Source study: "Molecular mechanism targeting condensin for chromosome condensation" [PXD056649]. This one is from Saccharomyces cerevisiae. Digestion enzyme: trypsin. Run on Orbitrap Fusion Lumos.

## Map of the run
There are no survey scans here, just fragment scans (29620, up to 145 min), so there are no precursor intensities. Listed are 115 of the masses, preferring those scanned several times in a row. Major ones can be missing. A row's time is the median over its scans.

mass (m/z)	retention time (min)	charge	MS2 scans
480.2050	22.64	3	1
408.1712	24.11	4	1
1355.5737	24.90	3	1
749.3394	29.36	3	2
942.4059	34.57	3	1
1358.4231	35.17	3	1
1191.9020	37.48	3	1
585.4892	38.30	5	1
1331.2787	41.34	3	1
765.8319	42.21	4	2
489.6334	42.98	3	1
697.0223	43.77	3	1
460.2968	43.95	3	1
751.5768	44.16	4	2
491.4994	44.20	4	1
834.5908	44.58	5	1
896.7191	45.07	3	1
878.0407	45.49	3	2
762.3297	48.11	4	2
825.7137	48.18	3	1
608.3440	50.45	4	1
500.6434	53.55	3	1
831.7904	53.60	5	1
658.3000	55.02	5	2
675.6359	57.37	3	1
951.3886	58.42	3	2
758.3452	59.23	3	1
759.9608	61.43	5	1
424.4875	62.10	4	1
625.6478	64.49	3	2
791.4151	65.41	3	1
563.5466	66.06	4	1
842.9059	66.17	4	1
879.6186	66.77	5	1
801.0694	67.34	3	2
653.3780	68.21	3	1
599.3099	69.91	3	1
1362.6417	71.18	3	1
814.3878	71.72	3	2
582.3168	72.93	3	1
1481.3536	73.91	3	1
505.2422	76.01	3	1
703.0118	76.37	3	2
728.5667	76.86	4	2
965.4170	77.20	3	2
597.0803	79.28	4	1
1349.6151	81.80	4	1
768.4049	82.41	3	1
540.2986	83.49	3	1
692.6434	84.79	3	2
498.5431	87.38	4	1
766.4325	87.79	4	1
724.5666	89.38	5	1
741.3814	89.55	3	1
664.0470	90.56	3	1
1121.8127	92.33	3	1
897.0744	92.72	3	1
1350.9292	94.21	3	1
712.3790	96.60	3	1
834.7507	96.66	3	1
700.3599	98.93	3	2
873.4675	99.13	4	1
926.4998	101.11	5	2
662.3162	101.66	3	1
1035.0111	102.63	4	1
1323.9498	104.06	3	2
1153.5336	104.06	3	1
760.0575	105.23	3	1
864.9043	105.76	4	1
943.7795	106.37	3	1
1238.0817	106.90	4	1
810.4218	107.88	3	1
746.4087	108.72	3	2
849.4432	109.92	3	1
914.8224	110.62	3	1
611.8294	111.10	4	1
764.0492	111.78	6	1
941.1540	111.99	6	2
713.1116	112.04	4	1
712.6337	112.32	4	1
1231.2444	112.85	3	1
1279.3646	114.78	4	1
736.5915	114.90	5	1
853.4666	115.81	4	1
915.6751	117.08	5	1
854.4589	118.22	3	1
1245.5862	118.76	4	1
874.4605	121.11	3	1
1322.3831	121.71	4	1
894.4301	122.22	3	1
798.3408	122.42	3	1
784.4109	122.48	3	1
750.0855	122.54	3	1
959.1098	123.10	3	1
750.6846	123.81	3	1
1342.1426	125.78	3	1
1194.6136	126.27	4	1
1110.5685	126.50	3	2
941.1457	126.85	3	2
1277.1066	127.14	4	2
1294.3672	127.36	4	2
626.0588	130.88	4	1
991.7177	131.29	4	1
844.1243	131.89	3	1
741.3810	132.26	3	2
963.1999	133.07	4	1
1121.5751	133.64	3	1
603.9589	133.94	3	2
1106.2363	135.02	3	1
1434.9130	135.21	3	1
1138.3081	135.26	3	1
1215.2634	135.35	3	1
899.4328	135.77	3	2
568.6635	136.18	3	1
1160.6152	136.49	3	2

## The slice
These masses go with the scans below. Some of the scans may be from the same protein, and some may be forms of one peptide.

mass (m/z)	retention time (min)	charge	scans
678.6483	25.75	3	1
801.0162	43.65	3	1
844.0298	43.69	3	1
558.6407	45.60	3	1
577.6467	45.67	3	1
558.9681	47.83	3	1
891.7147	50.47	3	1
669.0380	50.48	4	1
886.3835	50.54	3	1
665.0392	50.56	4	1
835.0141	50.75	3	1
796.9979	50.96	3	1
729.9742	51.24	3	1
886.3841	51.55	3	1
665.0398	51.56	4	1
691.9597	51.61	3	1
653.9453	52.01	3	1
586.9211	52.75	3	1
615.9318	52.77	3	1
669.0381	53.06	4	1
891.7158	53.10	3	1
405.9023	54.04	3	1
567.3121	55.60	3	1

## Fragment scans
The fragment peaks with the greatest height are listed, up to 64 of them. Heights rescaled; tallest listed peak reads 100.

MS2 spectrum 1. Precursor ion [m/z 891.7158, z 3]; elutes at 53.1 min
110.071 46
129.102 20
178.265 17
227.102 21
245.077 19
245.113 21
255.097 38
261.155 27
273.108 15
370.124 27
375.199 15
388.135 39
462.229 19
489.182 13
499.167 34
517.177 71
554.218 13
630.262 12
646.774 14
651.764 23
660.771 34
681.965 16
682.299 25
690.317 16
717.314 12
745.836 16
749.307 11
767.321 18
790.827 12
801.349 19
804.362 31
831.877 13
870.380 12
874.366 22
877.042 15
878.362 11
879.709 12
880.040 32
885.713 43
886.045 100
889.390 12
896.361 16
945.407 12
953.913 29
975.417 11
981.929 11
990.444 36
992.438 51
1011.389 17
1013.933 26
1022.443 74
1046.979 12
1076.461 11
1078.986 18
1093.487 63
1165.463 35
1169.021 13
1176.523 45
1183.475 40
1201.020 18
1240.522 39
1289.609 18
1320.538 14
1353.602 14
Fragment annotation: [(261.155, "y2 +NK"), (375.199, "y3 +N"), (462.229, "y4 +S"), (690.317, "y6 +NN"), (804.362, "y7 +N"), (992.438, "y9 +TS"), (1093.487, "y10 +T"), (1240.522, "y11 +M(+15.99)"), (1353.602, "y12 +L"), (745.836, "y13^2 +H"), (831.877, "y15^2 +TA"), (889.390, "y16^2 +D"), (953.913, "y17^2 +E"), (1022.443, "y18^2 +H"), (1078.986, "y19^2 +I"), (1201.020, "y21^2 +DE"), (273.108, "b2 +(+42.01)-TE"), (388.135, "b3 +D"), (517.177, "b4 +E"), (630.262, "b5 +I"), (767.321, "b6 +H"), (896.361, "b7 +E"), (1011.389, "b8 +D"), (1183.475, "b10 +TA"), (1320.538, "b11 +H"), (660.771, "b11^2"), (717.314, "b12^2 +L"), (790.827, "b13^2 +M(+15.99)"), (129.102, "y1-18"), (874.366, "y8-17"), (975.417, "y9-17"), (1076.461, "y10-17"), (1176.523, "y11-64"), (1289.609, "y12-64"), (945.407, "y17-17^2"), (990.444, "y18-64^2"), (1013.933, "y18-17^2"), (1046.979, "y19-64^2"), (1169.021, "y21-64^2"), (255.097, "b2-18"), (370.124, "b3-18"), (499.167, "b4-18"), (749.307, "b6-18"), (1165.463, "b10-18"), (651.764, "b11-18^2"), (245.113, "a2"), (489.182, "a4"), (870.380, "prec-64^3"), (885.713, "prec-18^3"), (886.045, "prec-17^3"), (245.077, "internal-ED"), (110.071, "imm H")]
Top candidate: (+42.01)-TEDEIHEDTAHLM(+15.99)TTSNNNSNNK (moderate, 80%); alternatively something else (very weak, 20%)

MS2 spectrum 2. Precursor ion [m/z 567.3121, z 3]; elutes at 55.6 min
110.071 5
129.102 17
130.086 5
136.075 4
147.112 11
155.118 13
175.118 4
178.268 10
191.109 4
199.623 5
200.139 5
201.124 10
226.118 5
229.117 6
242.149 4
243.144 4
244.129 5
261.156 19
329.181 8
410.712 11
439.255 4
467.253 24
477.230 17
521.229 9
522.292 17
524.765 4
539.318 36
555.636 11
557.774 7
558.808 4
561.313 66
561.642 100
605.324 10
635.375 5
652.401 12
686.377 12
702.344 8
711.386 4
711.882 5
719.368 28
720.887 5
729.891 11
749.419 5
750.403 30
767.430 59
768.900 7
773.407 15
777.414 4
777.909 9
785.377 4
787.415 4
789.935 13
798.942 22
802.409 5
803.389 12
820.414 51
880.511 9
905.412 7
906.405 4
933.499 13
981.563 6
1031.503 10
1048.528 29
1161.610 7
Fragment annotation: [(147.112, "y1 +K"), (261.156, "y2 +N"), (477.230, "y4 +SE"), (605.324, "y5 +K"), (719.368, "y6 +N"), (820.414, "y7 +T"), (410.712, "y7^2"), (933.499, "y8 +I"), (467.253, "y8^2"), (1048.528, "y9 +D"), (524.765, "y9^2"), (1161.610, "y10 +L"), (686.377, "y12^2 +PL"), (729.891, "y13^2 +S"), (773.407, "y14^2 +S"), (155.118, "b1 +(+26.02)-K"), (242.149, "b2 +S"), (329.181, "b3 +S"), (539.318, "b5 +PL"), (652.401, "b6 +L"), (767.430, "b7 +D"), (880.511, "b8 +I"), (981.563, "b9 +T"), (777.414, "b14^2"), (129.102, "y1-18"), (130.086, "y1-17"), (243.144, "y2-18"), (244.129, "y2-17"), (702.344, "y6-17"), (802.409, "y7-18"), (803.389, "y7-17"), (1031.503, "y9-17"), (720.887, "y13-18^2"), (522.292, "b5-17"), (635.375, "b6-17"), (749.419, "b7-18"), (750.403, "b7-17"), (711.386, "b13-18^2"), (711.882, "b13-17^2"), (768.900, "b14-17^2"), (561.313, "prec-18^3"), (561.642, "prec-17^3"), (201.124, "internal-LD-28"), (229.117, "internal-LD"), (439.255, "internal-PLLD")]
Top candidate: (+26.02)-KSSPLLDITNKSENK (strong, 90%)

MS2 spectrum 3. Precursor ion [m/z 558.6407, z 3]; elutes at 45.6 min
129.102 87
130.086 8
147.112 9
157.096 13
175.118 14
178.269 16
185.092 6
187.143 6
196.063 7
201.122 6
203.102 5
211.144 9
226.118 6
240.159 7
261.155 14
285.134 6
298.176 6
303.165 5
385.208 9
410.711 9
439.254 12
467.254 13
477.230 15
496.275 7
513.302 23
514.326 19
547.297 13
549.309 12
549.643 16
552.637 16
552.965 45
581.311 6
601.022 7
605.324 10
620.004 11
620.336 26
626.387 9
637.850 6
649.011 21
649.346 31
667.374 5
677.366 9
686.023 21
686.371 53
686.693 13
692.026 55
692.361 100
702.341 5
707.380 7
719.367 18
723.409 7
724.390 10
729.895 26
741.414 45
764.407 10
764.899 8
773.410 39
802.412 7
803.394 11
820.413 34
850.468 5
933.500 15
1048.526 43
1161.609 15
Compared with scan 2, the neutral mass is about 26.01 Da lighter. Shared peaks include that scan's y7^2, y8, y8^2, y9, y10, y12^2, y13^2 and y14^2. Shifted by that mass, divided by the ion's charge: that scan's b3 to 303.165, b5 to 513.302, b6 to 626.387, b7 to 741.414, b14^2 to 764.407.
Fragment annotation: [(147.112, "y1 +K"), (261.155, "y2 +N"), (477.230, "y4 +SE"), (605.324, "y5 +K"), (719.367, "y6 +N"), (820.413, "y7 +T"), (410.711, "y7^2"), (933.500, "y8 +I"), (467.254, "y8^2"), (1048.526, "y9 +D"), (1161.609, "y10 +L"), (581.311, "y10^2"), (637.850, "y11^2 +L"), (686.371, "y12^2 +P"), (729.895, "y13^2 +S"), (773.410, "y14^2 +S"), (303.165, "b3 +KSS"), (513.302, "b5 +PL"), (626.387, "b6 +L"), (741.414, "b7 +D"), (707.380, "b13^2"), (764.407, "b14^2 +N"), (129.102, "y1-18"), (130.086, "y1-17"), (702.341, "y6-17"), (802.412, "y7-18"), (803.394, "y7-17"), (677.366, "y12-18^2"), (764.899, "y14-17^2"), (496.275, "b5-17"), (723.409, "b7-18"), (724.390, "b7-17"), (552.637, "prec-18^3"), (552.965, "prec-17^3"), (157.096, "internal-SP-28"), (185.092, "internal-SP"), (211.144, "internal-PL"), (298.176, "internal-SPL"), (385.208, "internal-SSPL"), (439.254, "internal-PLLD")]
Top candidate: KSSPLLDITNKSENK (very strong, 99%)

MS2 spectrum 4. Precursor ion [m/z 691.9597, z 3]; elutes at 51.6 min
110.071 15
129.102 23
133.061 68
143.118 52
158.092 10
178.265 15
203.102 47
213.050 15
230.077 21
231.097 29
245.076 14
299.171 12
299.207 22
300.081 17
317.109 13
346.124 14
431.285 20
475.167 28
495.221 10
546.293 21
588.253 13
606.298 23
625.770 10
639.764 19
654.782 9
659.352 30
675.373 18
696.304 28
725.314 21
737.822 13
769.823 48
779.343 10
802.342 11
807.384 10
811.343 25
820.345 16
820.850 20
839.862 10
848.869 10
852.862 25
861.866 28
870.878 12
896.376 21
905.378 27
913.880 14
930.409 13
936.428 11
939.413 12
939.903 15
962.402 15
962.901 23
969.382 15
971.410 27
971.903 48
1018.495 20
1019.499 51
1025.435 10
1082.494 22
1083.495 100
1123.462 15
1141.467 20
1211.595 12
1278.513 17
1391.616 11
Fragment annotation: [(133.061, "y1 +N"), (231.097, "b2 +TE"), (346.124, "b3 +D"), (475.167, "b4 +E"), (588.253, "b5 +I"), (725.314, "b6 +H"), (969.382, "b8 +ED"), (1141.467, "b10 +TA"), (1278.513, "b11 +H"), (639.764, "b11^2"), (1391.616, "b12 +L"), (696.304, "b12^2"), (769.823, "b13^2 +M(+15.99)"), (820.345, "b14^2 +T"), (870.878, "b15^2 +T"), (971.410, "b17^2 +SN"), (230.077, "y2-17"), (317.109, "y3-17"), (913.880, "y16-17^2"), (1123.462, "b10-18"), (811.343, "b14-18^2"), (861.866, "b15-18^2"), (905.378, "b16-18^2"), (962.402, "b17-18^2"), (962.901, "b17-17^2"), (203.102, "a2"), (245.076, "internal-ED"), (495.221, "internal-DEIH"), (110.071, "imm H"), (820.850, "b14^2 13C"), (971.903, "b17^2 13C")]
Top candidate: TEDEIHEDTAHLM(+15.99)TTSNN (very strong, 99%)

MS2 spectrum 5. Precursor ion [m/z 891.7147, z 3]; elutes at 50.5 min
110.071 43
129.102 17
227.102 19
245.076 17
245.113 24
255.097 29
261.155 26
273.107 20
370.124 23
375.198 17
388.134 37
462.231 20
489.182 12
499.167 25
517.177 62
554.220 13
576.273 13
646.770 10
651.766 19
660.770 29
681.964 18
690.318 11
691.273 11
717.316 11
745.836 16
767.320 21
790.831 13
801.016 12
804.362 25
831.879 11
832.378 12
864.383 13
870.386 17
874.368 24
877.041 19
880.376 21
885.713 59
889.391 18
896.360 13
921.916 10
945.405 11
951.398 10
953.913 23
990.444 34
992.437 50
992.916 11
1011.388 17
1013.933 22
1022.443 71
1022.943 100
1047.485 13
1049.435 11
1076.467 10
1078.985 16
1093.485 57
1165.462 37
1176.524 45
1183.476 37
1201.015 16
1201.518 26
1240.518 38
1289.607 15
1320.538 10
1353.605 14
Fragment annotation: [(261.155, "y2 +NK"), (375.198, "y3 +N"), (462.231, "y4 +S"), (576.273, "y5 +N"), (690.318, "y6 +N"), (804.362, "y7 +N"), (992.437, "y9 +TS"), (1093.485, "y10 +T"), (1240.518, "y11 +M(+15.99)"), (1353.605, "y12 +L"), (745.836, "y13^2 +H"), (831.879, "y15^2 +TA"), (889.391, "y16^2 +D"), (953.913, "y17^2 +E"), (1022.443, "y18^2 +H"), (1078.985, "y19^2 +I"), (1201.015, "y21^2 +DE"), (801.016, "y21^3"), (273.107, "b2 +(+42.01)-TE"), (388.134, "b3 +D"), (517.177, "b4 +E"), (767.320, "b6 +IH"), (896.360, "b7 +E"), (1011.388, "b8 +D"), (1183.476, "b10 +TA"), (1320.538, "b11 +H"), (660.770, "b11^2"), (717.316, "b12^2 +L"), (790.831, "b13^2 +M(+15.99)"), (1049.435, "b18^2"), (129.102, "y1-18"), (874.368, "y8-17"), (1076.467, "y10-17"), (1176.524, "y11-64"), (1289.607, "y12-64"), (921.916, "y17-64^2"), (945.405, "y17-17^2"), (990.444, "y18-64^2"), (1013.933, "y18-17^2"), (255.097, "b2-18"), (370.124, "b3-18"), (499.167, "b4-18"), (1165.462, "b10-18"), (651.766, "b11-18^2"), (245.113, "a2"), (489.182, "a4"), (870.386, "prec-64^3"), (885.713, "prec-18^3"), (245.076, "internal-ED"), (110.071, "imm H"), (832.378, "y15^2 13C"), (1022.943, "y18^2 13C"), (1201.518, "y21^2 13C")]
Top candidate: (+42.01)-TEDEIHEDTAHLM(+15.99)TTSNNNSNNK (moderate, 75%); alternatively something else (very weak, 25%)

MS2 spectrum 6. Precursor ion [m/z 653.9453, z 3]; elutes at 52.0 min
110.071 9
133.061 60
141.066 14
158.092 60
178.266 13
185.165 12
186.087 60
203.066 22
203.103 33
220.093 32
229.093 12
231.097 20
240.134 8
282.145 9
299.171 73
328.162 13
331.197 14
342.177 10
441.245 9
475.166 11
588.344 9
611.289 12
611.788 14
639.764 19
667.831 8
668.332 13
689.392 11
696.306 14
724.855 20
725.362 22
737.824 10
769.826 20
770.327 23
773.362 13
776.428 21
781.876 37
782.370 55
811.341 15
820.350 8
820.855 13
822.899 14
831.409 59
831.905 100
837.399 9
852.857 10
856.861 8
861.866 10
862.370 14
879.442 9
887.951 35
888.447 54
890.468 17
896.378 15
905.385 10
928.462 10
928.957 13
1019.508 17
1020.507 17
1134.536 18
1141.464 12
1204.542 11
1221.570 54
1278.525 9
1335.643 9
Relative to scan 4, this peptide measures about 114.04 Da lighter. Shared peaks include scan 4's b4, b10, b11, b11^2, b12^2, b13^2, b14^2 and y1.
Fragment annotation: [(133.061, "y1 +N"), (220.093, "y2 +S"), (231.097, "b2 +TE"), (475.166, "b4 +DE"), (1141.464, "b10"), (1278.525, "b11 +H"), (639.764, "b11^2"), (696.306, "b12^2 +L"), (769.826, "b13^2 +M(+15.99)"), (820.350, "b14^2 +T"), (203.066, "y2-17"), (856.861, "y15-17^2"), (811.341, "b14-18^2"), (861.866, "b15-18^2"), (905.385, "b16-18^2"), (203.103, "a2"), (110.071, "imm H"), (770.327, "b13^2 13C"), (820.855, "b14^2 13C"), (862.370, "b15-18^2 13C")]
Top candidate: TEDEIHEDTAHLM(+15.99)TTSN (very strong, 99%)

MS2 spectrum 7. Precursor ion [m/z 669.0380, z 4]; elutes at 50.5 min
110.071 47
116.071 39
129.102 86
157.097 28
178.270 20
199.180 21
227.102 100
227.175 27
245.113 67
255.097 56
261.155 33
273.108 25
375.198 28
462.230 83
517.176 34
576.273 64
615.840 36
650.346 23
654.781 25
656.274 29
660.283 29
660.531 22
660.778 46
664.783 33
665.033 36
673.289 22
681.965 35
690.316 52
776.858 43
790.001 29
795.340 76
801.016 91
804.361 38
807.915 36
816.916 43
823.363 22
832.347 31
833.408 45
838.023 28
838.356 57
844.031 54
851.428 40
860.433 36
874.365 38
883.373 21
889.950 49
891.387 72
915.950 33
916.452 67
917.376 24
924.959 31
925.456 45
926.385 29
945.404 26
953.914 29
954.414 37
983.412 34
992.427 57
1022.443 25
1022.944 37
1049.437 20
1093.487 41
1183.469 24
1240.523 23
Fragment annotation: [(261.155, "y2 +NK"), (375.198, "y3 +N"), (462.230, "y4 +S"), (576.273, "y5 +N"), (690.316, "y6 +N"), (804.361, "y7 +N"), (891.387, "y8 +S"), (1093.487, "y10 +TT"), (1240.523, "y11 +M(+15.99)"), (953.914, "y17^2"), (1022.443, "y18^2 +H"), (681.965, "y18^3"), (801.016, "y21^3 +DEI"), (844.031, "y22^3 +E"), (273.108, "b2 +(+42.01)-TE"), (517.176, "b4 +DE"), (1183.469, "b10"), (1049.437, "b18^2"), (129.102, "y1-18"), (673.289, "y6-17"), (874.365, "y8-17"), (823.363, "y15-17^2"), (945.404, "y17-17^2"), (255.097, "b2-18"), (832.347, "b14-18^2"), (926.385, "b16-18^2"), (983.412, "b17-18^2"), (116.071, "a1"), (245.113, "a2"), (664.783, "prec-17^4"), (110.071, "imm H"), (665.033, "prec-17^4 13C"), (954.414, "y17^2 13C"), (1022.944, "y18^2 13C")]
Top candidate: (+42.01)-TEDEIHEDTAHLM(+15.99)TTSNNNSNNK (strong, 90%)

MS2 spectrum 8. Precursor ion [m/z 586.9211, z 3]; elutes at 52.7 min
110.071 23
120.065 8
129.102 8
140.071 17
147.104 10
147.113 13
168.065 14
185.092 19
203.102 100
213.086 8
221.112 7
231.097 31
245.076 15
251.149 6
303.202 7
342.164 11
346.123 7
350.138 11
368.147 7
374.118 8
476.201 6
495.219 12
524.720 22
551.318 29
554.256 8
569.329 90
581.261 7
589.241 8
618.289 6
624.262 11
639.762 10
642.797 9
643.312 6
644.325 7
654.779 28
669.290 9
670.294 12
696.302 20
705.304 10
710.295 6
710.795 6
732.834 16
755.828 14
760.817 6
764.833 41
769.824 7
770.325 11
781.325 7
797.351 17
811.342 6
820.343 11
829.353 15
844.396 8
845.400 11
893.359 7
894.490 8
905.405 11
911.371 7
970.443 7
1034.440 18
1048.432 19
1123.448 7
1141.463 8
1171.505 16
Compared with scan 6, this peptide measures about 201.07 Da lighter. Recurring here: that scan's b2, b10, b11^2, b12^2, b13^2 and b14^2.
Fragment annotation: [(120.065, "y1 +T"), (221.112, "y2 +T"), (368.147, "y3 +M(+15.99)"), (618.289, "y5 +HL"), (905.405, "y8 +DTA"), (1034.440, "y9 +E"), (1171.505, "y10 +H"), (642.797, "y11^2 +I"), (764.833, "y13^2 +DE"), (829.353, "y14^2 +E"), (231.097, "b2 +TE"), (346.123, "b3 +D"), (1141.463, "b10"), (639.762, "b11^2 +H"), (696.302, "b12^2 +L"), (769.824, "b13^2 +M(+15.99)"), (820.343, "b14^2 +T"), (350.138, "y3-18"), (970.443, "y9-64"), (732.834, "y13-64^2"), (755.828, "y13-18^2"), (797.351, "y14-64^2"), (213.086, "b2-18"), (1123.448, "b10-18"), (760.817, "b13-18^2"), (811.342, "b14-18^2"), (203.102, "a2"), (245.076, "internal-ED"), (251.149, "internal-IH"), (374.118, "internal-EDE"), (495.219, "internal-DEIH"), (110.071, "imm H"), (770.325, "b13^2 13C")]
Top candidate: TEDEIHEDTAHLM(+15.99)TT (very strong, 99%)

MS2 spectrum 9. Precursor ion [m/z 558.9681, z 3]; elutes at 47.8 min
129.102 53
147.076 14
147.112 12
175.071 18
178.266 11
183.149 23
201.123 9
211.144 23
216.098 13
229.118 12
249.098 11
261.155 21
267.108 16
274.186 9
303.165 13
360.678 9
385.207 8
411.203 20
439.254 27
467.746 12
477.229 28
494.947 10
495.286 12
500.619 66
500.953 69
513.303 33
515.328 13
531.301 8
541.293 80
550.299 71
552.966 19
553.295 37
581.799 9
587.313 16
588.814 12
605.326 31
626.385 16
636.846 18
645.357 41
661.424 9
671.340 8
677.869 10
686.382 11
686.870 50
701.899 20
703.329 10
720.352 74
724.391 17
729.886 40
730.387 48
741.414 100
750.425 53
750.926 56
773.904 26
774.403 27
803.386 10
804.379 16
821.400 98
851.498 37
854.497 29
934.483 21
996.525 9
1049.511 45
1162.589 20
Relative to scan 3, this peptide measures about 0.98 Da heavier. The peaks in common include scan 3's b3, b5, b6, b7, y1, y2, y4 and y5. Shifted by that mass, divided by the ion's charge: scan 3's y6 to 720.352, y7 to 821.400, y7^2 to 411.203, y8 to 934.483, y8^2 to 467.746.
Fragment annotation: [(147.112, "y1 +K"), (261.155, "y2 +N"), (477.229, "y4 +SE"), (605.326, "y5 +K"), (720.352, "y6 +N(+0.98)"), (360.678, "y6^2"), (821.400, "y7 +T"), (411.203, "y7^2"), (934.483, "y8 +I"), (467.746, "y8^2"), (1049.511, "y9 +D"), (1162.589, "y10 +L"), (581.799, "y10^2"), (686.870, "y12^2 +PL"), (730.387, "y13^2 +S"), (773.904, "y14^2 +S"), (303.165, "b3 +KSS"), (513.303, "b5 +PL"), (626.385, "b6 +L"), (741.414, "b7 +D"), (854.497, "b8 +I"), (129.102, "y1-18"), (587.313, "y5-18"), (703.329, "y6-17"), (803.386, "y7-18"), (804.379, "y7-17"), (677.869, "y12-18^2"), (724.391, "b7-17"), (552.966, "prec-18^3"), (553.295, "prec-17^3"), (147.076, "internal-SS-28"), (175.071, "internal-SS"), (183.149, "internal-PL-28"), (201.123, "internal-LD-28"), (211.144, "internal-PL"), (229.118, "internal-LD"), (385.207, "internal-SSPL"), (439.254, "internal-PLLD"), (774.403, "y14^2 13C")]
Top candidate: KSSPLLDITN(+0.98)KSENK (very strong, 99%)

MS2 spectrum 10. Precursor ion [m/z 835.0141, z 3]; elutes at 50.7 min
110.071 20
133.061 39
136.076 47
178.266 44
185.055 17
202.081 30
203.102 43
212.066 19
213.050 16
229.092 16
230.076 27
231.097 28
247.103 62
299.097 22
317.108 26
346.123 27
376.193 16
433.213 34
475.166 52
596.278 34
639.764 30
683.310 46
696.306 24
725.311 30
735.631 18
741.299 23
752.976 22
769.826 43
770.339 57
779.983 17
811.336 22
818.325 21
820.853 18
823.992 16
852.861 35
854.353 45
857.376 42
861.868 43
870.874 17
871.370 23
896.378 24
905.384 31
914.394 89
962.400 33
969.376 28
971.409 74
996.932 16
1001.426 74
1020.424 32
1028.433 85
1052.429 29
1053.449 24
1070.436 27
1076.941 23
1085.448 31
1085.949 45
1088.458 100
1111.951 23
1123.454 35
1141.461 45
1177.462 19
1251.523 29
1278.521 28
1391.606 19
Relative to scan 4, this peptide measures about 429.16 Da heavier. The peaks in common include that scan's b11, b11^2, b12, b12^2, b13^2, b15^2, b17^2 and y1.
Fragment annotation: [(133.061, "y1 +N"), (247.103, "y2 +N"), (231.097, "b2 +TE"), (346.123, "b3 +D"), (475.166, "b4 +E"), (725.311, "b6 +IH"), (854.353, "b7 +E"), (969.376, "b8 +D"), (1070.436, "b9 +T"), (1141.461, "b10 +A"), (1278.521, "b11 +H"), (639.764, "b11^2"), (1391.606, "b12 +L"), (696.306, "b12^2"), (769.826, "b13^2 +M(+15.99)"), (870.874, "b15^2 +TT"), (914.394, "b16^2 +S"), (971.409, "b17^2 +N"), (1028.433, "b18^2 +N"), (1085.448, "b19^2 +N"), (229.092, "y2-18"), (230.076, "y2-17"), (317.108, "y3-17"), (1052.429, "b9-18"), (1123.454, "b10-18"), (811.336, "b14-18^2"), (861.868, "b15-18^2"), (905.384, "b16-18^2"), (962.400, "b17-18^2"), (1076.941, "b19-17^2"), (1177.462, "b21-17^2"), (203.102, "a2"), (202.081, "internal-SN"), (110.071, "imm H"), (871.370, "b15^2 13C"), (1085.949, "b19^2 13C")]
Top candidate: TEDEIHEDTAHLM(+15.99)TTSNNNSNN (very strong, 99%)

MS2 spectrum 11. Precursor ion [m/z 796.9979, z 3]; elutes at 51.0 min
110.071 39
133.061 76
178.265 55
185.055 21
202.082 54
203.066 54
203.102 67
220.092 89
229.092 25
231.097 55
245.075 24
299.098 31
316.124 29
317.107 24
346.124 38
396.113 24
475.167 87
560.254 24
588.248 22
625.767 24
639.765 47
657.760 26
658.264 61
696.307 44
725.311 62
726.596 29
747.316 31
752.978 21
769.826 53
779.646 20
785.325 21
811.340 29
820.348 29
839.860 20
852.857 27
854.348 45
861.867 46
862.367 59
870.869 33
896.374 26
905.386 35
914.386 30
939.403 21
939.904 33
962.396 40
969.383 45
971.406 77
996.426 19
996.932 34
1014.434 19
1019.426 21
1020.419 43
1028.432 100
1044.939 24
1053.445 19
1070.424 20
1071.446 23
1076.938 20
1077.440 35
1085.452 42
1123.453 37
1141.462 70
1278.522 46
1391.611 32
Relative to scan 10, this peptide measures about 114.05 Da lighter. Shared peaks include scan 10's b12^2, b13^2, b15^2, b16^2, b17^2, b18^2, b19^2 and y1.
Fragment annotation: [(133.061, "y1 +N"), (220.092, "y2 +S"), (231.097, "b2 +TE"), (346.124, "b3 +D"), (475.167, "b4 +E"), (588.248, "b5 +I"), (725.311, "b6 +H"), (854.348, "b7 +E"), (969.383, "b8 +D"), (1070.424, "b9 +T"), (1141.462, "b10 +A"), (1278.522, "b11 +H"), (639.765, "b11^2"), (1391.611, "b12 +L"), (696.307, "b12^2"), (769.826, "b13^2 +M(+15.99)"), (820.348, "b14^2 +T"), (870.869, "b15^2 +T"), (914.386, "b16^2 +S"), (971.406, "b17^2 +N"), (1028.432, "b18^2 +N"), (1085.452, "b19^2 +N"), (202.082, "y2-18"), (203.066, "y2-17"), (316.124, "y3-18"), (317.107, "y3-17"), (1071.446, "y19-17^2"), (1123.453, "b10-18"), (811.340, "b14-18^2"), (861.867, "b15-18^2"), (905.386, "b16-18^2"), (962.396, "b17-18^2"), (1019.426, "b18-18^2"), (1076.938, "b19-17^2"), (203.102, "a2"), (560.254, "a5"), (229.092, "internal-NN"), (245.075, "internal-ED"), (110.071, "imm H"), (862.367, "b15-18^2 13C"), (1077.440, "b19-17^2 13C")]
Top candidate: TEDEIHEDTAHLM(+15.99)TTSNNNSN (very strong, 99%)

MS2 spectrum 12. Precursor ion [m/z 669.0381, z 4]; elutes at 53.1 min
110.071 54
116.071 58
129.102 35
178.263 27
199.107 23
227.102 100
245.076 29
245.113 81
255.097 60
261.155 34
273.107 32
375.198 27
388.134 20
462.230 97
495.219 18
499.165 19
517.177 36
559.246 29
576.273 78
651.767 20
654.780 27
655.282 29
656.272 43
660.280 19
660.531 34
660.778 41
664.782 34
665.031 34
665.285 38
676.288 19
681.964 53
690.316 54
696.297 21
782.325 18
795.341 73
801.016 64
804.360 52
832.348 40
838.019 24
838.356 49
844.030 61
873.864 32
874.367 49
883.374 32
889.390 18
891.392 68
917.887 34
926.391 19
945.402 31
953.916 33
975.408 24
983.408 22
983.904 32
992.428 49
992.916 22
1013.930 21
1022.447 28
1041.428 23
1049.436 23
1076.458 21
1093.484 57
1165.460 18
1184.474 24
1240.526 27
The same precursor as scan 7, but 3 min later. Recurring here: scan 7's y8, y10, y11, y17^2, y18^2, y18^3, y21^3 and y22^3.
Fragment annotation: [(261.155, "y2 +NK"), (375.198, "y3 +N"), (462.230, "y4 +S"), (576.273, "y5 +N"), (690.316, "y6 +N"), (804.360, "y7 +N"), (891.392, "y8 +S"), (1093.484, "y10 +TT"), (1240.526, "y11 +M(+15.99)"), (889.390, "y16^2"), (953.916, "y17^2 +E"), (1022.447, "y18^2 +H"), (681.964, "y18^3"), (801.016, "y21^3 +DEI"), (844.030, "y22^3 +E"), (273.107, "b2 +(+42.01)-TE"), (388.134, "b3 +D"), (517.177, "b4 +E"), (1049.436, "b18^2"), (129.102, "y1-18"), (559.246, "y5-17"), (874.367, "y8-17"), (975.408, "y9-17"), (1076.458, "y10-17"), (945.402, "y17-17^2"), (1013.930, "y18-17^2"), (255.097, "b2-18"), (499.165, "b4-18"), (1165.460, "b10-18"), (651.767, "b11-18^2"), (832.348, "b14-18^2"), (926.391, "b16-18^2"), (983.408, "b17-18^2"), (983.904, "b17-17^2"), (116.071, "a1"), (245.113, "a2"), (664.782, "prec-17^4"), (245.076, "internal-ED"), (495.219, "internal-DEIH"), (110.071, "imm H"), (665.031, "prec-17^4 13C"), (665.285, "prec-17^4 13C2")]
Top candidate: (+42.01)-TEDEIHEDTAHLM(+15.99)TTSNNNSNNK (strong, 90%)

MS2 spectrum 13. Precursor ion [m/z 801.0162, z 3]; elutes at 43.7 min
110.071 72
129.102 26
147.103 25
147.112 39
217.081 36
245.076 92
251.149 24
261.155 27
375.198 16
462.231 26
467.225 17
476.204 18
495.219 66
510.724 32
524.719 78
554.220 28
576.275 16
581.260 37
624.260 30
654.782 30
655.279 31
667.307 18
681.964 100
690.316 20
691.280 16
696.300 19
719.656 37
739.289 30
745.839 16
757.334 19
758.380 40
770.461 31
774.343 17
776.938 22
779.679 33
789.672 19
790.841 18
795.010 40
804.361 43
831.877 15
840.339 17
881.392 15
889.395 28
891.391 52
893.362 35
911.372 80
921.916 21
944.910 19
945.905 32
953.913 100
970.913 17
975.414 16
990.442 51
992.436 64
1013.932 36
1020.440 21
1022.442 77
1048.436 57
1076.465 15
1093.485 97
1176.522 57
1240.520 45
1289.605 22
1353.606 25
Compared with scan 7, the neutral mass is about 272.10 Da lighter. Shared peaks include that scan's y6, y7, y8, y10, y11, y17^2, y18^2 and y18^3. Moved by the same mass: scan 7's b4 to 245.076 (b2 here), b10 to 911.372 (b8 here).
Fragment annotation: [(147.112, "y1 +K"), (261.155, "y2 +N"), (375.198, "y3 +N"), (462.231, "y4 +S"), (576.275, "y5 +N"), (690.316, "y6 +N"), (804.361, "y7 +N"), (891.391, "y8 +S"), (992.436, "y9 +T"), (1093.485, "y10 +T"), (1240.520, "y11 +M(+15.99)"), (1353.606, "y12 +L"), (745.839, "y13^2 +H"), (831.877, "y15^2 +TA"), (889.395, "y16^2 +D"), (953.913, "y17^2 +E"), (1022.442, "y18^2 +H"), (681.964, "y18^3"), (719.656, "y19^3 +I"), (245.076, "b2 +DE"), (495.219, "b4 +IH"), (624.260, "b5 +E"), (739.289, "b6 +D"), (840.339, "b7 +T"), (911.372, "b8 +A"), (1048.436, "b9 +H"), (524.719, "b9^2"), (581.260, "b10^2 +L"), (654.782, "b11^2 +M(+15.99)"), (1013.932, "b18^2"), (129.102, "y1-18"), (975.414, "y9-17"), (1076.465, "y10-17"), (1176.522, "y11-64"), (1289.605, "y12-64"), (921.916, "y17-64^2"), (944.910, "y17-18^2"), (990.442, "y18-64^2"), (893.362, "b8-18"), (696.300, "b12-18^2"), (217.081, "a2"), (467.225, "a4"), (1020.440, "a9"), (779.679, "prec-64^3"), (795.010, "prec-18^3"), (251.149, "internal-IH"), (110.071, "imm H"), (655.279, "b11^2 13C")]
Top candidate: DEIHEDTAHLM(+15.99)TTSNNNSNNK (very strong, 99%)

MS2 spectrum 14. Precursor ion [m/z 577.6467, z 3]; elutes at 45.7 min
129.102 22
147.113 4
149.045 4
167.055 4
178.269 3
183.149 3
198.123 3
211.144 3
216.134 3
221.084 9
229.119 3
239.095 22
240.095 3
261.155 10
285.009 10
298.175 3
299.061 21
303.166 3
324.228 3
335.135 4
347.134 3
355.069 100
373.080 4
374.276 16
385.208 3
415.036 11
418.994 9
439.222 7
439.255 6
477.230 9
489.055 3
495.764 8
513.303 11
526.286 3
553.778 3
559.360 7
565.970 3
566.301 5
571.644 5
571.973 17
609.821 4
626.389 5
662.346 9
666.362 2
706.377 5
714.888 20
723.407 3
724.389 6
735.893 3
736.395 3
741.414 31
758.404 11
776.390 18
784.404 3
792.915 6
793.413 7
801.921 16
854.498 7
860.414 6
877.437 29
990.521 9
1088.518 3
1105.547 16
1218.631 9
Compared with scan 3, the neutral mass is about 57.02 Da heavier. Recurring here: scan 3's b3, b5, b6, b7, y1, y2 and y4. Moved by the same mass, divided by the ion's charge: that scan's b13^2 to 735.893, b14^2 to 792.915, y5 to 662.346, y6 to 776.390, y7 to 877.437.
Fragment annotation: [(147.113, "y1 +K"), (261.155, "y2 +N"), (477.230, "y4 +SE"), (662.346, "y5 +K(+57.02)"), (776.390, "y6 +N"), (877.437, "y7 +T"), (439.222, "y7^2"), (990.521, "y8 +I"), (495.764, "y8^2"), (1105.547, "y9 +D"), (1218.631, "y10 +L"), (609.821, "y10^2"), (666.362, "y11^2 +L"), (714.888, "y12^2 +P"), (758.404, "y13^2 +S"), (801.921, "y14^2 +S"), (216.134, "b2 +KS"), (303.166, "b3 +S"), (513.303, "b5 +PL"), (626.389, "b6 +L"), (741.414, "b7 +D"), (854.498, "b8 +I"), (735.893, "b13^2"), (792.915, "b14^2 +N"), (129.102, "y1-18"), (860.414, "y7-17"), (1088.518, "y9-17"), (706.377, "y12-17^2"), (793.413, "y14-17^2"), (198.123, "b2-18"), (723.407, "b7-18"), (724.389, "b7-17"), (784.404, "b14-17^2"), (571.644, "prec-18^3"), (571.973, "prec-17^3"), (183.149, "internal-PL-28"), (211.144, "internal-PL"), (229.119, "internal-LD"), (298.175, "internal-SPL"), (324.228, "internal-PLL"), (385.208, "internal-SSPL"), (439.255, "internal-PLLD"), (736.395, "b13^2 13C")]
Top candidate: KSSPLLDITNK(+57.02)SENK (strong, 90%)

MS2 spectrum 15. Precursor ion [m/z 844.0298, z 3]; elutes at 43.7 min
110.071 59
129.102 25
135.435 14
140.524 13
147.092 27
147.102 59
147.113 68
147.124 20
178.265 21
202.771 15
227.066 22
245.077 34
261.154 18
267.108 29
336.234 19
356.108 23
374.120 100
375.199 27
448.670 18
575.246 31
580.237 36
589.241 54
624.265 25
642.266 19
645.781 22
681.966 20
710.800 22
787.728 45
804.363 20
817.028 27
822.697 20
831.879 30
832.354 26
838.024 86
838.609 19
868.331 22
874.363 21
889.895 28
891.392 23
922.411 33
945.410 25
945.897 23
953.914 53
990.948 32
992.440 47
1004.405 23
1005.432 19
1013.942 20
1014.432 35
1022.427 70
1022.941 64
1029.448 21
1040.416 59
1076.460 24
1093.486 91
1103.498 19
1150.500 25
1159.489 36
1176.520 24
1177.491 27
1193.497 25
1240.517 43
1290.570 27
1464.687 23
Relative to scan 13, this peptide measures about 129.04 Da heavier. Recurring here: scan 13's y3, y7, y8, y9, y10, y11, y15^2 and y17^2. Shifted by that mass, divided by the ion's charge: that scan's b2 to 374.120 (b3 here), b4 to 624.265 (b5 here), b6 to 868.331 (b7 here), b8 to 1040.416 (b9 here), b9^2 to 589.241 (b10^2 here).
Fragment annotation: [(147.113, "y1 +K"), (261.154, "y2 +N"), (375.199, "y3 +N"), (804.363, "y7"), (891.392, "y8 +S"), (992.440, "y9 +T"), (1093.486, "y10 +T"), (1240.517, "y11 +M(+15.99)"), (831.879, "y15^2"), (953.914, "y17^2 +ED"), (245.077, "b2 +ED"), (374.120, "b3 +E"), (624.265, "b5 +IH"), (868.331, "b7 +ED"), (1040.416, "b9 +TA"), (589.241, "b10^2 +H"), (1290.570, "b11 +L"), (645.781, "b11^2"), (129.102, "y1-18"), (874.363, "y8-17"), (1076.460, "y10-17"), (1176.520, "y11-64"), (227.066, "b2-18"), (356.108, "b3-18"), (580.237, "b10-18^2"), (822.697, "prec-64^3"), (838.024, "prec-18^3"), (267.108, "internal-HE"), (110.071, "imm H")]
Top candidate: EDEIHEDTAHLM(+15.99)TTSNNNSNNK (very strong, 99%)

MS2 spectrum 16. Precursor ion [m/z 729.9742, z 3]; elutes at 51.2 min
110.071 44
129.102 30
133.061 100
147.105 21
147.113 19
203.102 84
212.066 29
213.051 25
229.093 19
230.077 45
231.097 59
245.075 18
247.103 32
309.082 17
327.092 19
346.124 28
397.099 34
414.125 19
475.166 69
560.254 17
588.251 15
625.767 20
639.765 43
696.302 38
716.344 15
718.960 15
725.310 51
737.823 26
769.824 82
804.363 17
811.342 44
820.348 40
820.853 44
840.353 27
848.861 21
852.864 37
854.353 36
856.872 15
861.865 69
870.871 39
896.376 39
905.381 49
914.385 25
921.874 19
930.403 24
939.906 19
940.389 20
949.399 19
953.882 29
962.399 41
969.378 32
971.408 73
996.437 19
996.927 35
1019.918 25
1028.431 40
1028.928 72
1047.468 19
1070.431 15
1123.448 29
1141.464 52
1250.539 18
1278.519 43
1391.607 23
Against scan 4, this peptide measures about 114.04 Da heavier. The peaks in common include that scan's b11^2, b12, b12^2, b13^2, b14^2, b15^2, b17^2 and y1.
Fragment annotation: [(133.061, "y1 +N"), (247.103, "y2 +N"), (231.097, "b2 +TE"), (346.124, "b3 +D"), (475.166, "b4 +E"), (588.251, "b5 +I"), (725.310, "b6 +H"), (854.353, "b7 +E"), (969.378, "b8 +D"), (1070.431, "b9 +T"), (1141.464, "b10 +A"), (1278.519, "b11 +H"), (639.765, "b11^2"), (1391.607, "b12 +L"), (696.302, "b12^2"), (769.824, "b13^2 +M(+15.99)"), (820.348, "b14^2 +T"), (870.871, "b15^2 +T"), (914.385, "b16^2 +S"), (971.408, "b17^2 +N"), (1028.431, "b18^2 +N"), (229.093, "y2-18"), (230.077, "y2-17"), (848.861, "y15-17^2"), (1123.448, "b10-18"), (811.342, "b14-18^2"), (861.865, "b15-18^2"), (905.381, "b16-18^2"), (962.399, "b17-18^2"), (1019.918, "b18-17^2"), (203.102, "a2"), (560.254, "a5"), (245.075, "internal-ED"), (110.071, "imm H"), (820.853, "b14^2 13C"), (1028.928, "b18^2 13C")]
Top candidate: TEDEIHEDTAHLM(+15.99)TTSNNN (very strong, 99%)

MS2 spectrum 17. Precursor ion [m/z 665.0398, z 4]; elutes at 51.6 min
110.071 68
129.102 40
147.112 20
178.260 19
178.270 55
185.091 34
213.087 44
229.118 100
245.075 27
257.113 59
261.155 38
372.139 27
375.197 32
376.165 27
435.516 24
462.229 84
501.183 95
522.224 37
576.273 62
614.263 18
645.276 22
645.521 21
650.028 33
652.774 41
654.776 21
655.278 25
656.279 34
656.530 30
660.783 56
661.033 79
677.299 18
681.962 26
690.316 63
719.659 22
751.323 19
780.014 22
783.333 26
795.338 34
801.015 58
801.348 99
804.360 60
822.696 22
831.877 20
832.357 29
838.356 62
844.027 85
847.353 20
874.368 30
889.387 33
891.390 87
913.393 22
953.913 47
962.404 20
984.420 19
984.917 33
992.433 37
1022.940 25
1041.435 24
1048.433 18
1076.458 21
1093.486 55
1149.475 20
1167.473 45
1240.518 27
Relative to scan 7, the neutral mass is about 15.99 Da lighter. The peaks in common include scan 7's y7, y8, y10, y11, y17^2, y18^3, y21^3 and y22^3. Moved by the same mass, divided by the ion's charge: scan 7's b2 to 257.113, b4 to 501.183, b10 to 1167.473, b18^2 to 1041.435.
Fragment annotation: [(147.112, "y1 +K"), (261.155, "y2 +N"), (375.197, "y3 +N"), (462.229, "y4 +S"), (576.273, "y5 +N"), (690.316, "y6 +N"), (804.360, "y7 +N"), (891.390, "y8 +S"), (992.433, "y9 +T"), (1093.486, "y10 +T"), (1240.518, "y11 +M(+15.99)"), (677.299, "y12^2 +L"), (831.877, "y15^2 +TAH"), (889.387, "y16^2 +D"), (953.913, "y17^2 +E"), (681.962, "y18^3 +H"), (719.659, "y19^3 +I"), (801.015, "y21^3 +DE"), (844.027, "y22^3 +E"), (257.113, "b2 +(+26.02)-TE"), (372.139, "b3 +D"), (501.183, "b4 +E"), (614.263, "b5 +I"), (751.323, "b6 +H"), (376.165, "b6^2"), (1167.473, "b10"), (652.774, "b11^2 +H"), (435.516, "b11^3"), (522.224, "b13^3 +LM(+15.99)"), (984.420, "b17^2"), (1041.435, "b18^2 +N"), (129.102, "y1-18"), (874.368, "y8-17"), (1076.458, "y10-17"), (1149.475, "b10-18"), (229.118, "a2"), (660.783, "prec-17^4"), (245.075, "internal-ED"), (110.071, "imm H"), (661.033, "prec-17^4 13C"), (801.348, "y21^3 13C"), (984.917, "b17^2 13C")]
Top candidate: (+26.02)-TEDEIHEDTAHLM(+15.99)TTSNNNSNNK (strong, 85%); alternatively something else (very weak, 15%)

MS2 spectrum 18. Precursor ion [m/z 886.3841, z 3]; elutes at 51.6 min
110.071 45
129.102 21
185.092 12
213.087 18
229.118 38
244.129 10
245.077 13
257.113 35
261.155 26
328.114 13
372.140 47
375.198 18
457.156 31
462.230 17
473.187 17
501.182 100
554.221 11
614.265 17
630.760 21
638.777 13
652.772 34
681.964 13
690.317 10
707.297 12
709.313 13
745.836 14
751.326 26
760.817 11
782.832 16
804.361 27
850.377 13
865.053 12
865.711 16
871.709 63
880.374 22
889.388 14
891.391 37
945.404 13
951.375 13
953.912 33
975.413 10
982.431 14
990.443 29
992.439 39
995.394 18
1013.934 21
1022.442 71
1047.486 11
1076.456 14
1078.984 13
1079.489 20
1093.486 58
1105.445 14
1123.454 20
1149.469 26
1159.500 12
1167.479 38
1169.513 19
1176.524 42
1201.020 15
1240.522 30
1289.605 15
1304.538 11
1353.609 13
Same neutral mass as scan 17, in a different charge state and at about the same time. Shared peaks include scan 17's y6, y7, y8, y9, y10, y11, y16^2 and y17^2.
Fragment annotation: [(261.155, "y2 +NK"), (375.198, "y3 +N"), (462.230, "y4 +S"), (690.317, "y6 +NN"), (804.361, "y7 +N"), (891.391, "y8 +S"), (992.439, "y9 +T"), (1093.486, "y10 +T"), (1240.522, "y11 +M(+15.99)"), (1353.609, "y12 +L"), (745.836, "y13^2 +H"), (889.388, "y16^2 +DTA"), (953.912, "y17^2 +E"), (1022.442, "y18^2 +H"), (1078.984, "y19^2 +I"), (1201.020, "y21^2 +DE"), (257.113, "b2 +(+26.02)-TE"), (372.140, "b3 +D"), (501.182, "b4 +E"), (614.265, "b5 +I"), (751.326, "b6 +H"), (880.374, "b7 +E"), (995.394, "b8 +D"), (1167.479, "b10 +TA"), (1304.538, "b11 +H"), (652.772, "b11^2"), (709.313, "b12^2 +L"), (782.832, "b13^2 +M(+15.99)"), (129.102, "y1-18"), (244.129, "y2-17"), (975.413, "y9-17"), (1076.456, "y10-17"), (1176.524, "y11-64"), (1289.605, "y12-64"), (945.404, "y17-17^2"), (990.443, "y18-64^2"), (1013.934, "y18-17^2"), (1149.469, "b10-18"), (229.118, "a2"), (473.187, "a4"), (865.053, "prec-64^3"), (245.077, "internal-ED"), (110.071, "imm H"), (1079.489, "y19^2 13C")]
Top candidate: (+26.02)-TEDEIHEDTAHLM(+15.99)TTSNNNSNNK (moderate, 75%); alternatively something else (very weak, 25%)

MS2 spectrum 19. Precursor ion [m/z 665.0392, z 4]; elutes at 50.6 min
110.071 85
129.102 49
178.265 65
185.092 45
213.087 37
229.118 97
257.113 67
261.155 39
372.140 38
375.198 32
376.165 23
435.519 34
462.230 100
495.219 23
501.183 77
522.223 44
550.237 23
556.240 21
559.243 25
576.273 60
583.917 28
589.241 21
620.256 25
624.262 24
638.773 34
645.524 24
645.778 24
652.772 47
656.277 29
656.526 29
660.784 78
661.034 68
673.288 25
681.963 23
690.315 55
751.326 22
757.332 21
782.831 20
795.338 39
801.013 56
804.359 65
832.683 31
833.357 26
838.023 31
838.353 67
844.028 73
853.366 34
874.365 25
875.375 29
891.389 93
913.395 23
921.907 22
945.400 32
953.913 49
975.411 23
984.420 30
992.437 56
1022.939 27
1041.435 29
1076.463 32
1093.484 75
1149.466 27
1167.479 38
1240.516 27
Same precursor as scan 17. The peaks in common include scan 17's y8, y9, y10, y11, y17^2, y18^3, y21^3 and y22^3.
Fragment annotation: [(261.155, "y2 +NK"), (375.198, "y3 +N"), (462.230, "y4 +S"), (576.273, "y5 +N"), (690.315, "y6 +N"), (804.359, "y7 +N"), (891.389, "y8 +S"), (992.437, "y9 +T"), (1093.484, "y10 +T"), (1240.516, "y11 +M(+15.99)"), (953.913, "y17^2"), (681.963, "y18^3 +H"), (801.013, "y21^3 +DEI"), (844.028, "y22^3 +E"), (257.113, "b2 +(+26.02)-TE"), (372.140, "b3 +D"), (501.183, "b4 +E"), (751.326, "b6 +IH"), (376.165, "b6^2"), (1167.479, "b10"), (652.772, "b11^2 +H"), (435.519, "b11^3"), (782.831, "b13^2 +LM(+15.99)"), (522.223, "b13^3"), (833.357, "b14^2 +T"), (984.420, "b17^2 +TSN"), (1041.435, "b18^2 +N"), (129.102, "y1-18"), (559.243, "y5-17"), (673.288, "y6-17"), (874.365, "y8-17"), (975.411, "y9-17"), (1076.463, "y10-17"), (921.907, "y17-64^2"), (945.400, "y17-17^2"), (1149.466, "b10-18"), (229.118, "a2"), (660.784, "prec-17^4"), (495.219, "internal-DEIH"), (110.071, "imm H"), (661.034, "prec-17^4 13C")]
Top candidate: (+26.02)-TEDEIHEDTAHLM(+15.99)TTSNNNSNNK (strong, 85%); alternatively something else (very weak, 15%)

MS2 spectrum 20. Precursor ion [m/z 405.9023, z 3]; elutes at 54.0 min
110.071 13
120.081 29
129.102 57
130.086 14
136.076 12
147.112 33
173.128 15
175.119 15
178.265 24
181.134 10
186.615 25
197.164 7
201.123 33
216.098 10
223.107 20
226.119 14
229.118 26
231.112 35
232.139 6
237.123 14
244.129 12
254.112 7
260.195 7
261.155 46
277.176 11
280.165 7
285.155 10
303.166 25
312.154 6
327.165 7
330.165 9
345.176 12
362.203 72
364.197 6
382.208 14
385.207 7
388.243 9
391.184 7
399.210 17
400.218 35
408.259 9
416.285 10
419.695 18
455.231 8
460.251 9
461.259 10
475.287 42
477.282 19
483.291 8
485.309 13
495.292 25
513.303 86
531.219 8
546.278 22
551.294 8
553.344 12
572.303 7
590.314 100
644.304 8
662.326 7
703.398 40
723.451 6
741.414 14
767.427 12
Compared with scan 3, this peptide measures about 458.22 Da lighter. Shared peaks include that scan's b3, b5, b7, y1 and y2. Shifted by that mass: scan 3's y7 to 362.203 (y3 here), y8 to 475.287 (y4 here), y9 to 590.314 (y5 here), y10 to 703.398 (y6 here).
Fragment annotation: [(147.112, "y1 +K"), (261.155, "y2 +N"), (362.203, "y3 +T"), (475.287, "y4 +I"), (590.314, "y5 +D"), (703.398, "y6 +L"), (303.166, "b3 +KSS"), (400.218, "b4 +P"), (513.303, "b5 +L"), (741.414, "b7 +LD"), (129.102, "y1-18"), (130.086, "y1-17"), (244.129, "y2-17"), (345.176, "y3-17"), (572.303, "y5-18"), (285.155, "b3-18"), (382.208, "b4-18"), (495.292, "b5-18"), (485.309, "a5"), (201.123, "internal-LD-28"), (216.098, "internal-TN"), (229.118, "internal-LD"), (312.154, "internal-DIT-18"), (330.165, "internal-DIT"), (385.207, "internal-SSPL")]
Top candidate: KSSPLLDITNK (very strong, 99%)

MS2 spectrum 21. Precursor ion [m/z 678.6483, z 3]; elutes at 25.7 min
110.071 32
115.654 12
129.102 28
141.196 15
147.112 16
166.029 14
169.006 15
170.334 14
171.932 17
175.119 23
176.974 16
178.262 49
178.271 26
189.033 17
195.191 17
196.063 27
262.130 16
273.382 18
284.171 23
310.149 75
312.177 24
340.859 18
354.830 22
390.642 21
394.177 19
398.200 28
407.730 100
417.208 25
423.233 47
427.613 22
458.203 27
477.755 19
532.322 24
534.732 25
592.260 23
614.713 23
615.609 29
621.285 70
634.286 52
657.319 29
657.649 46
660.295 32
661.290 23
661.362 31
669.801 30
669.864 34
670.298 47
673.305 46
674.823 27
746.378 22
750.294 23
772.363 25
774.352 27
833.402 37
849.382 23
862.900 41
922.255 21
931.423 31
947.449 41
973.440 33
Fragment annotation: [(147.112, "y1 +K"), (746.378, "y6"), (833.402, "y7 +S"), (417.208, "y7^2"), (947.449, "y8 +N"), (862.900, "y15^2"), (931.423, "y16^2 +H"), (621.285, "y16^3"), (310.149, "b3 +TAH"), (423.233, "b4 +L"), (772.363, "b7 +M(+15.99)TT"), (973.440, "b9 +SN"), (129.102, "y1-18"), (673.305, "y12-18^2"), (592.260, "b11-18^2"), (110.071, "imm H")]
Top candidate: TAHLM(+15.99)TTSNNNSNNKNEK (very strong, 99%)

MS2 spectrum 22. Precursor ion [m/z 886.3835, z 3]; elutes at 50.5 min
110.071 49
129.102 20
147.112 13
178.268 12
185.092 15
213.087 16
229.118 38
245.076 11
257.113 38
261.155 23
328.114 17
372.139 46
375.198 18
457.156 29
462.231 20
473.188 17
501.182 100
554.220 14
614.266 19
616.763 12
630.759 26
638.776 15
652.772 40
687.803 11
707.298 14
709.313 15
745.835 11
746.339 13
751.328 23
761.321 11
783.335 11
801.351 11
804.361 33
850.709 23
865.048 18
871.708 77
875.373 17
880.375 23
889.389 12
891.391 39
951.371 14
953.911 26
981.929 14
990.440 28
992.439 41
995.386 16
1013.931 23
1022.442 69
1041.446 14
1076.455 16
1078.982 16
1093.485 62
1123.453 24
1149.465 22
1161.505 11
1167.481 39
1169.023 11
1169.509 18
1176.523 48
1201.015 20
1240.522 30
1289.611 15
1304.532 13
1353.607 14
Same neutral mass as scan 19, at another charge and at about the same time. The peaks in common include scan 19's y3, y4, y7, y8, y9, y10, y11 and y17^2.
Fragment annotation: [(147.112, "y1 +K"), (261.155, "y2 +N"), (375.198, "y3 +N"), (462.231, "y4 +S"), (804.361, "y7 +NNN"), (891.391, "y8 +S"), (992.439, "y9 +T"), (1093.485, "y10 +T"), (1240.522, "y11 +M(+15.99)"), (1353.607, "y12 +L"), (745.835, "y13^2 +H"), (889.389, "y16^2 +DTA"), (953.911, "y17^2 +E"), (1022.442, "y18^2 +H"), (1078.982, "y19^2 +I"), (1201.015, "y21^2 +DE"), (257.113, "b2 +(+26.02)-TE"), (372.139, "b3 +D"), (501.182, "b4 +E"), (614.266, "b5 +I"), (751.328, "b6 +H"), (880.375, "b7 +E"), (995.386, "b8 +D"), (1167.481, "b10 +TA"), (1304.532, "b11 +H"), (652.772, "b11^2"), (709.313, "b12^2 +L"), (1041.446, "b18^2"), (129.102, "y1-18"), (1076.455, "y10-17"), (1176.523, "y11-64"), (1289.611, "y12-64"), (990.440, "y18-64^2"), (1013.931, "y18-17^2"), (1169.023, "y21-64^2"), (1149.465, "b10-18"), (229.118, "a2"), (473.188, "a4"), (865.048, "prec-64^3"), (245.076, "internal-ED"), (110.071, "imm H"), (746.339, "y13^2 13C")]
Top candidate: (+26.02)-TEDEIHEDTAHLM(+15.99)TTSNNNSNNK (moderate, 80%); alternatively something else (very weak, 20%)

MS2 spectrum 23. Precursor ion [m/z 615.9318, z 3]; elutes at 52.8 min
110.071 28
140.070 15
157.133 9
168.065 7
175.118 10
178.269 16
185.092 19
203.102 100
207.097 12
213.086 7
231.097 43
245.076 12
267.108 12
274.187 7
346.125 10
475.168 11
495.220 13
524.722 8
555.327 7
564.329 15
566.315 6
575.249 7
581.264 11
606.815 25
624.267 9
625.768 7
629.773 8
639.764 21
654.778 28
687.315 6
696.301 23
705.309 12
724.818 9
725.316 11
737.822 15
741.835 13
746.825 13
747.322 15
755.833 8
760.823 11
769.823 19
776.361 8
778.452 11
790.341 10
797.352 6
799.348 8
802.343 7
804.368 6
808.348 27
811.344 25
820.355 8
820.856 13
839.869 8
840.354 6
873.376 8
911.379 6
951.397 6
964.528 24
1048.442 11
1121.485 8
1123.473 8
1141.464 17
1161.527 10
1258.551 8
Against scan 8, the neutral mass is about 87.03 Da heavier. Recurring here: scan 8's b2, b3, b10, b11^2, b12^2, b13^2 and b14^2. Moved by the same mass, divided by the ion's charge: scan 8's y1 to 207.097 (y2 here), y9 to 1121.485 (y10 here), y10 to 1258.551 (y11 here), y13^2 to 808.348 (y14^2 here).
Fragment annotation: [(207.097, "y2 +TS"), (776.361, "y7"), (1121.485, "y10 +EDT"), (1258.551, "y11 +H"), (629.773, "y11^2"), (808.348, "y14^2 +DEI"), (231.097, "b2 +TE"), (346.125, "b3 +D"), (475.168, "b4 +E"), (725.316, "b6 +IH"), (1141.464, "b10"), (639.764, "b11^2 +H"), (696.301, "b12^2 +L"), (769.823, "b13^2 +M(+15.99)"), (820.355, "b14^2 +T"), (687.315, "y6-18"), (741.835, "y13-18^2"), (799.348, "y14-18^2"), (213.086, "b2-18"), (760.823, "b13-18^2"), (811.344, "b14-18^2"), (203.102, "a2"), (245.076, "internal-ED"), (267.108, "internal-HE"), (495.220, "internal-DEIH"), (110.071, "imm H"), (820.856, "b14^2 13C")]
Top candidate: TEDEIHEDTAHLM(+15.99)TTS (very strong, 99%)

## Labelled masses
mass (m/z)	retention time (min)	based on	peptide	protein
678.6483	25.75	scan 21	TAHLM(+15.99)TTSNNNSNNKNEK	SGO1
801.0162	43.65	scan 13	DEIHEDTAHLM(+15.99)TTSNNNSNNK	SGO1
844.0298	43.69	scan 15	EDEIHEDTAHLM(+15.99)TTSNNNSNNK	SGO1
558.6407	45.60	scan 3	KSSPLLDITNKSENK	SGO1
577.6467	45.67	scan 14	KSSPLLDITNK(+57.02)SENK	SGO1
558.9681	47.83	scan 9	KSSPLLDITN(+0.98)KSENK	SGO1
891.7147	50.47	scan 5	(+42.01)-TEDEIHEDTAHLM(+15.99)TTSNNNSNNK (uncertain)	SGO1, if the peptide is right
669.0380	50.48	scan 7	(+42.01)-TEDEIHEDTAHLM(+15.99)TTSNNNSNNK	SGO1
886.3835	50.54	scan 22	(+26.02)-TEDEIHEDTAHLM(+15.99)TTSNNNSNNK (uncertain)	SGO1, if the peptide is right
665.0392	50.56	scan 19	(+26.02)-TEDEIHEDTAHLM(+15.99)TTSNNNSNNK	SGO1
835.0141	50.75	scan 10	TEDEIHEDTAHLM(+15.99)TTSNNNSNN	SGO1
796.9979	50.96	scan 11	TEDEIHEDTAHLM(+15.99)TTSNNNSN	SGO1
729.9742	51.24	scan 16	TEDEIHEDTAHLM(+15.99)TTSNNN	SGO1
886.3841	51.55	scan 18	(+26.02)-TEDEIHEDTAHLM(+15.99)TTSNNNSNNK (uncertain)	SGO1, if the peptide is right
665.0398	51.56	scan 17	(+26.02)-TEDEIHEDTAHLM(+15.99)TTSNNNSNNK	SGO1
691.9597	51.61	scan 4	TEDEIHEDTAHLM(+15.99)TTSNN	SGO1
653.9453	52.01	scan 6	TEDEIHEDTAHLM(+15.99)TTSN	SGO1
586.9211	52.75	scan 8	TEDEIHEDTAHLM(+15.99)TT	SGO1
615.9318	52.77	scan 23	TEDEIHEDTAHLM(+15.99)TTS	SGO1
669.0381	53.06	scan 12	(+42.01)-TEDEIHEDTAHLM(+15.99)TTSNNNSNNK	SGO1
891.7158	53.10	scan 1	(+42.01)-TEDEIHEDTAHLM(+15.99)TTSNNNSNNK (uncertain)	SGO1, if the peptide is right
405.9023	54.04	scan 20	KSSPLLDITNK	SGO1
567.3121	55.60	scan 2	(+26.02)-KSSPLLDITNKSENK	SGO1

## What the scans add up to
- Scans 2, 3, 4, 6, 7, 8, 9, 10, 11, 12, 13, 14, 15, 16, 17, 19, 20, 21 and 23: 13 peptides of Shugoshin (SGO1, Q08490). These scans cover residues 450-475 and 485-499 of its 590 residues. Scans 1, 5, 18 and 22 may belong here too.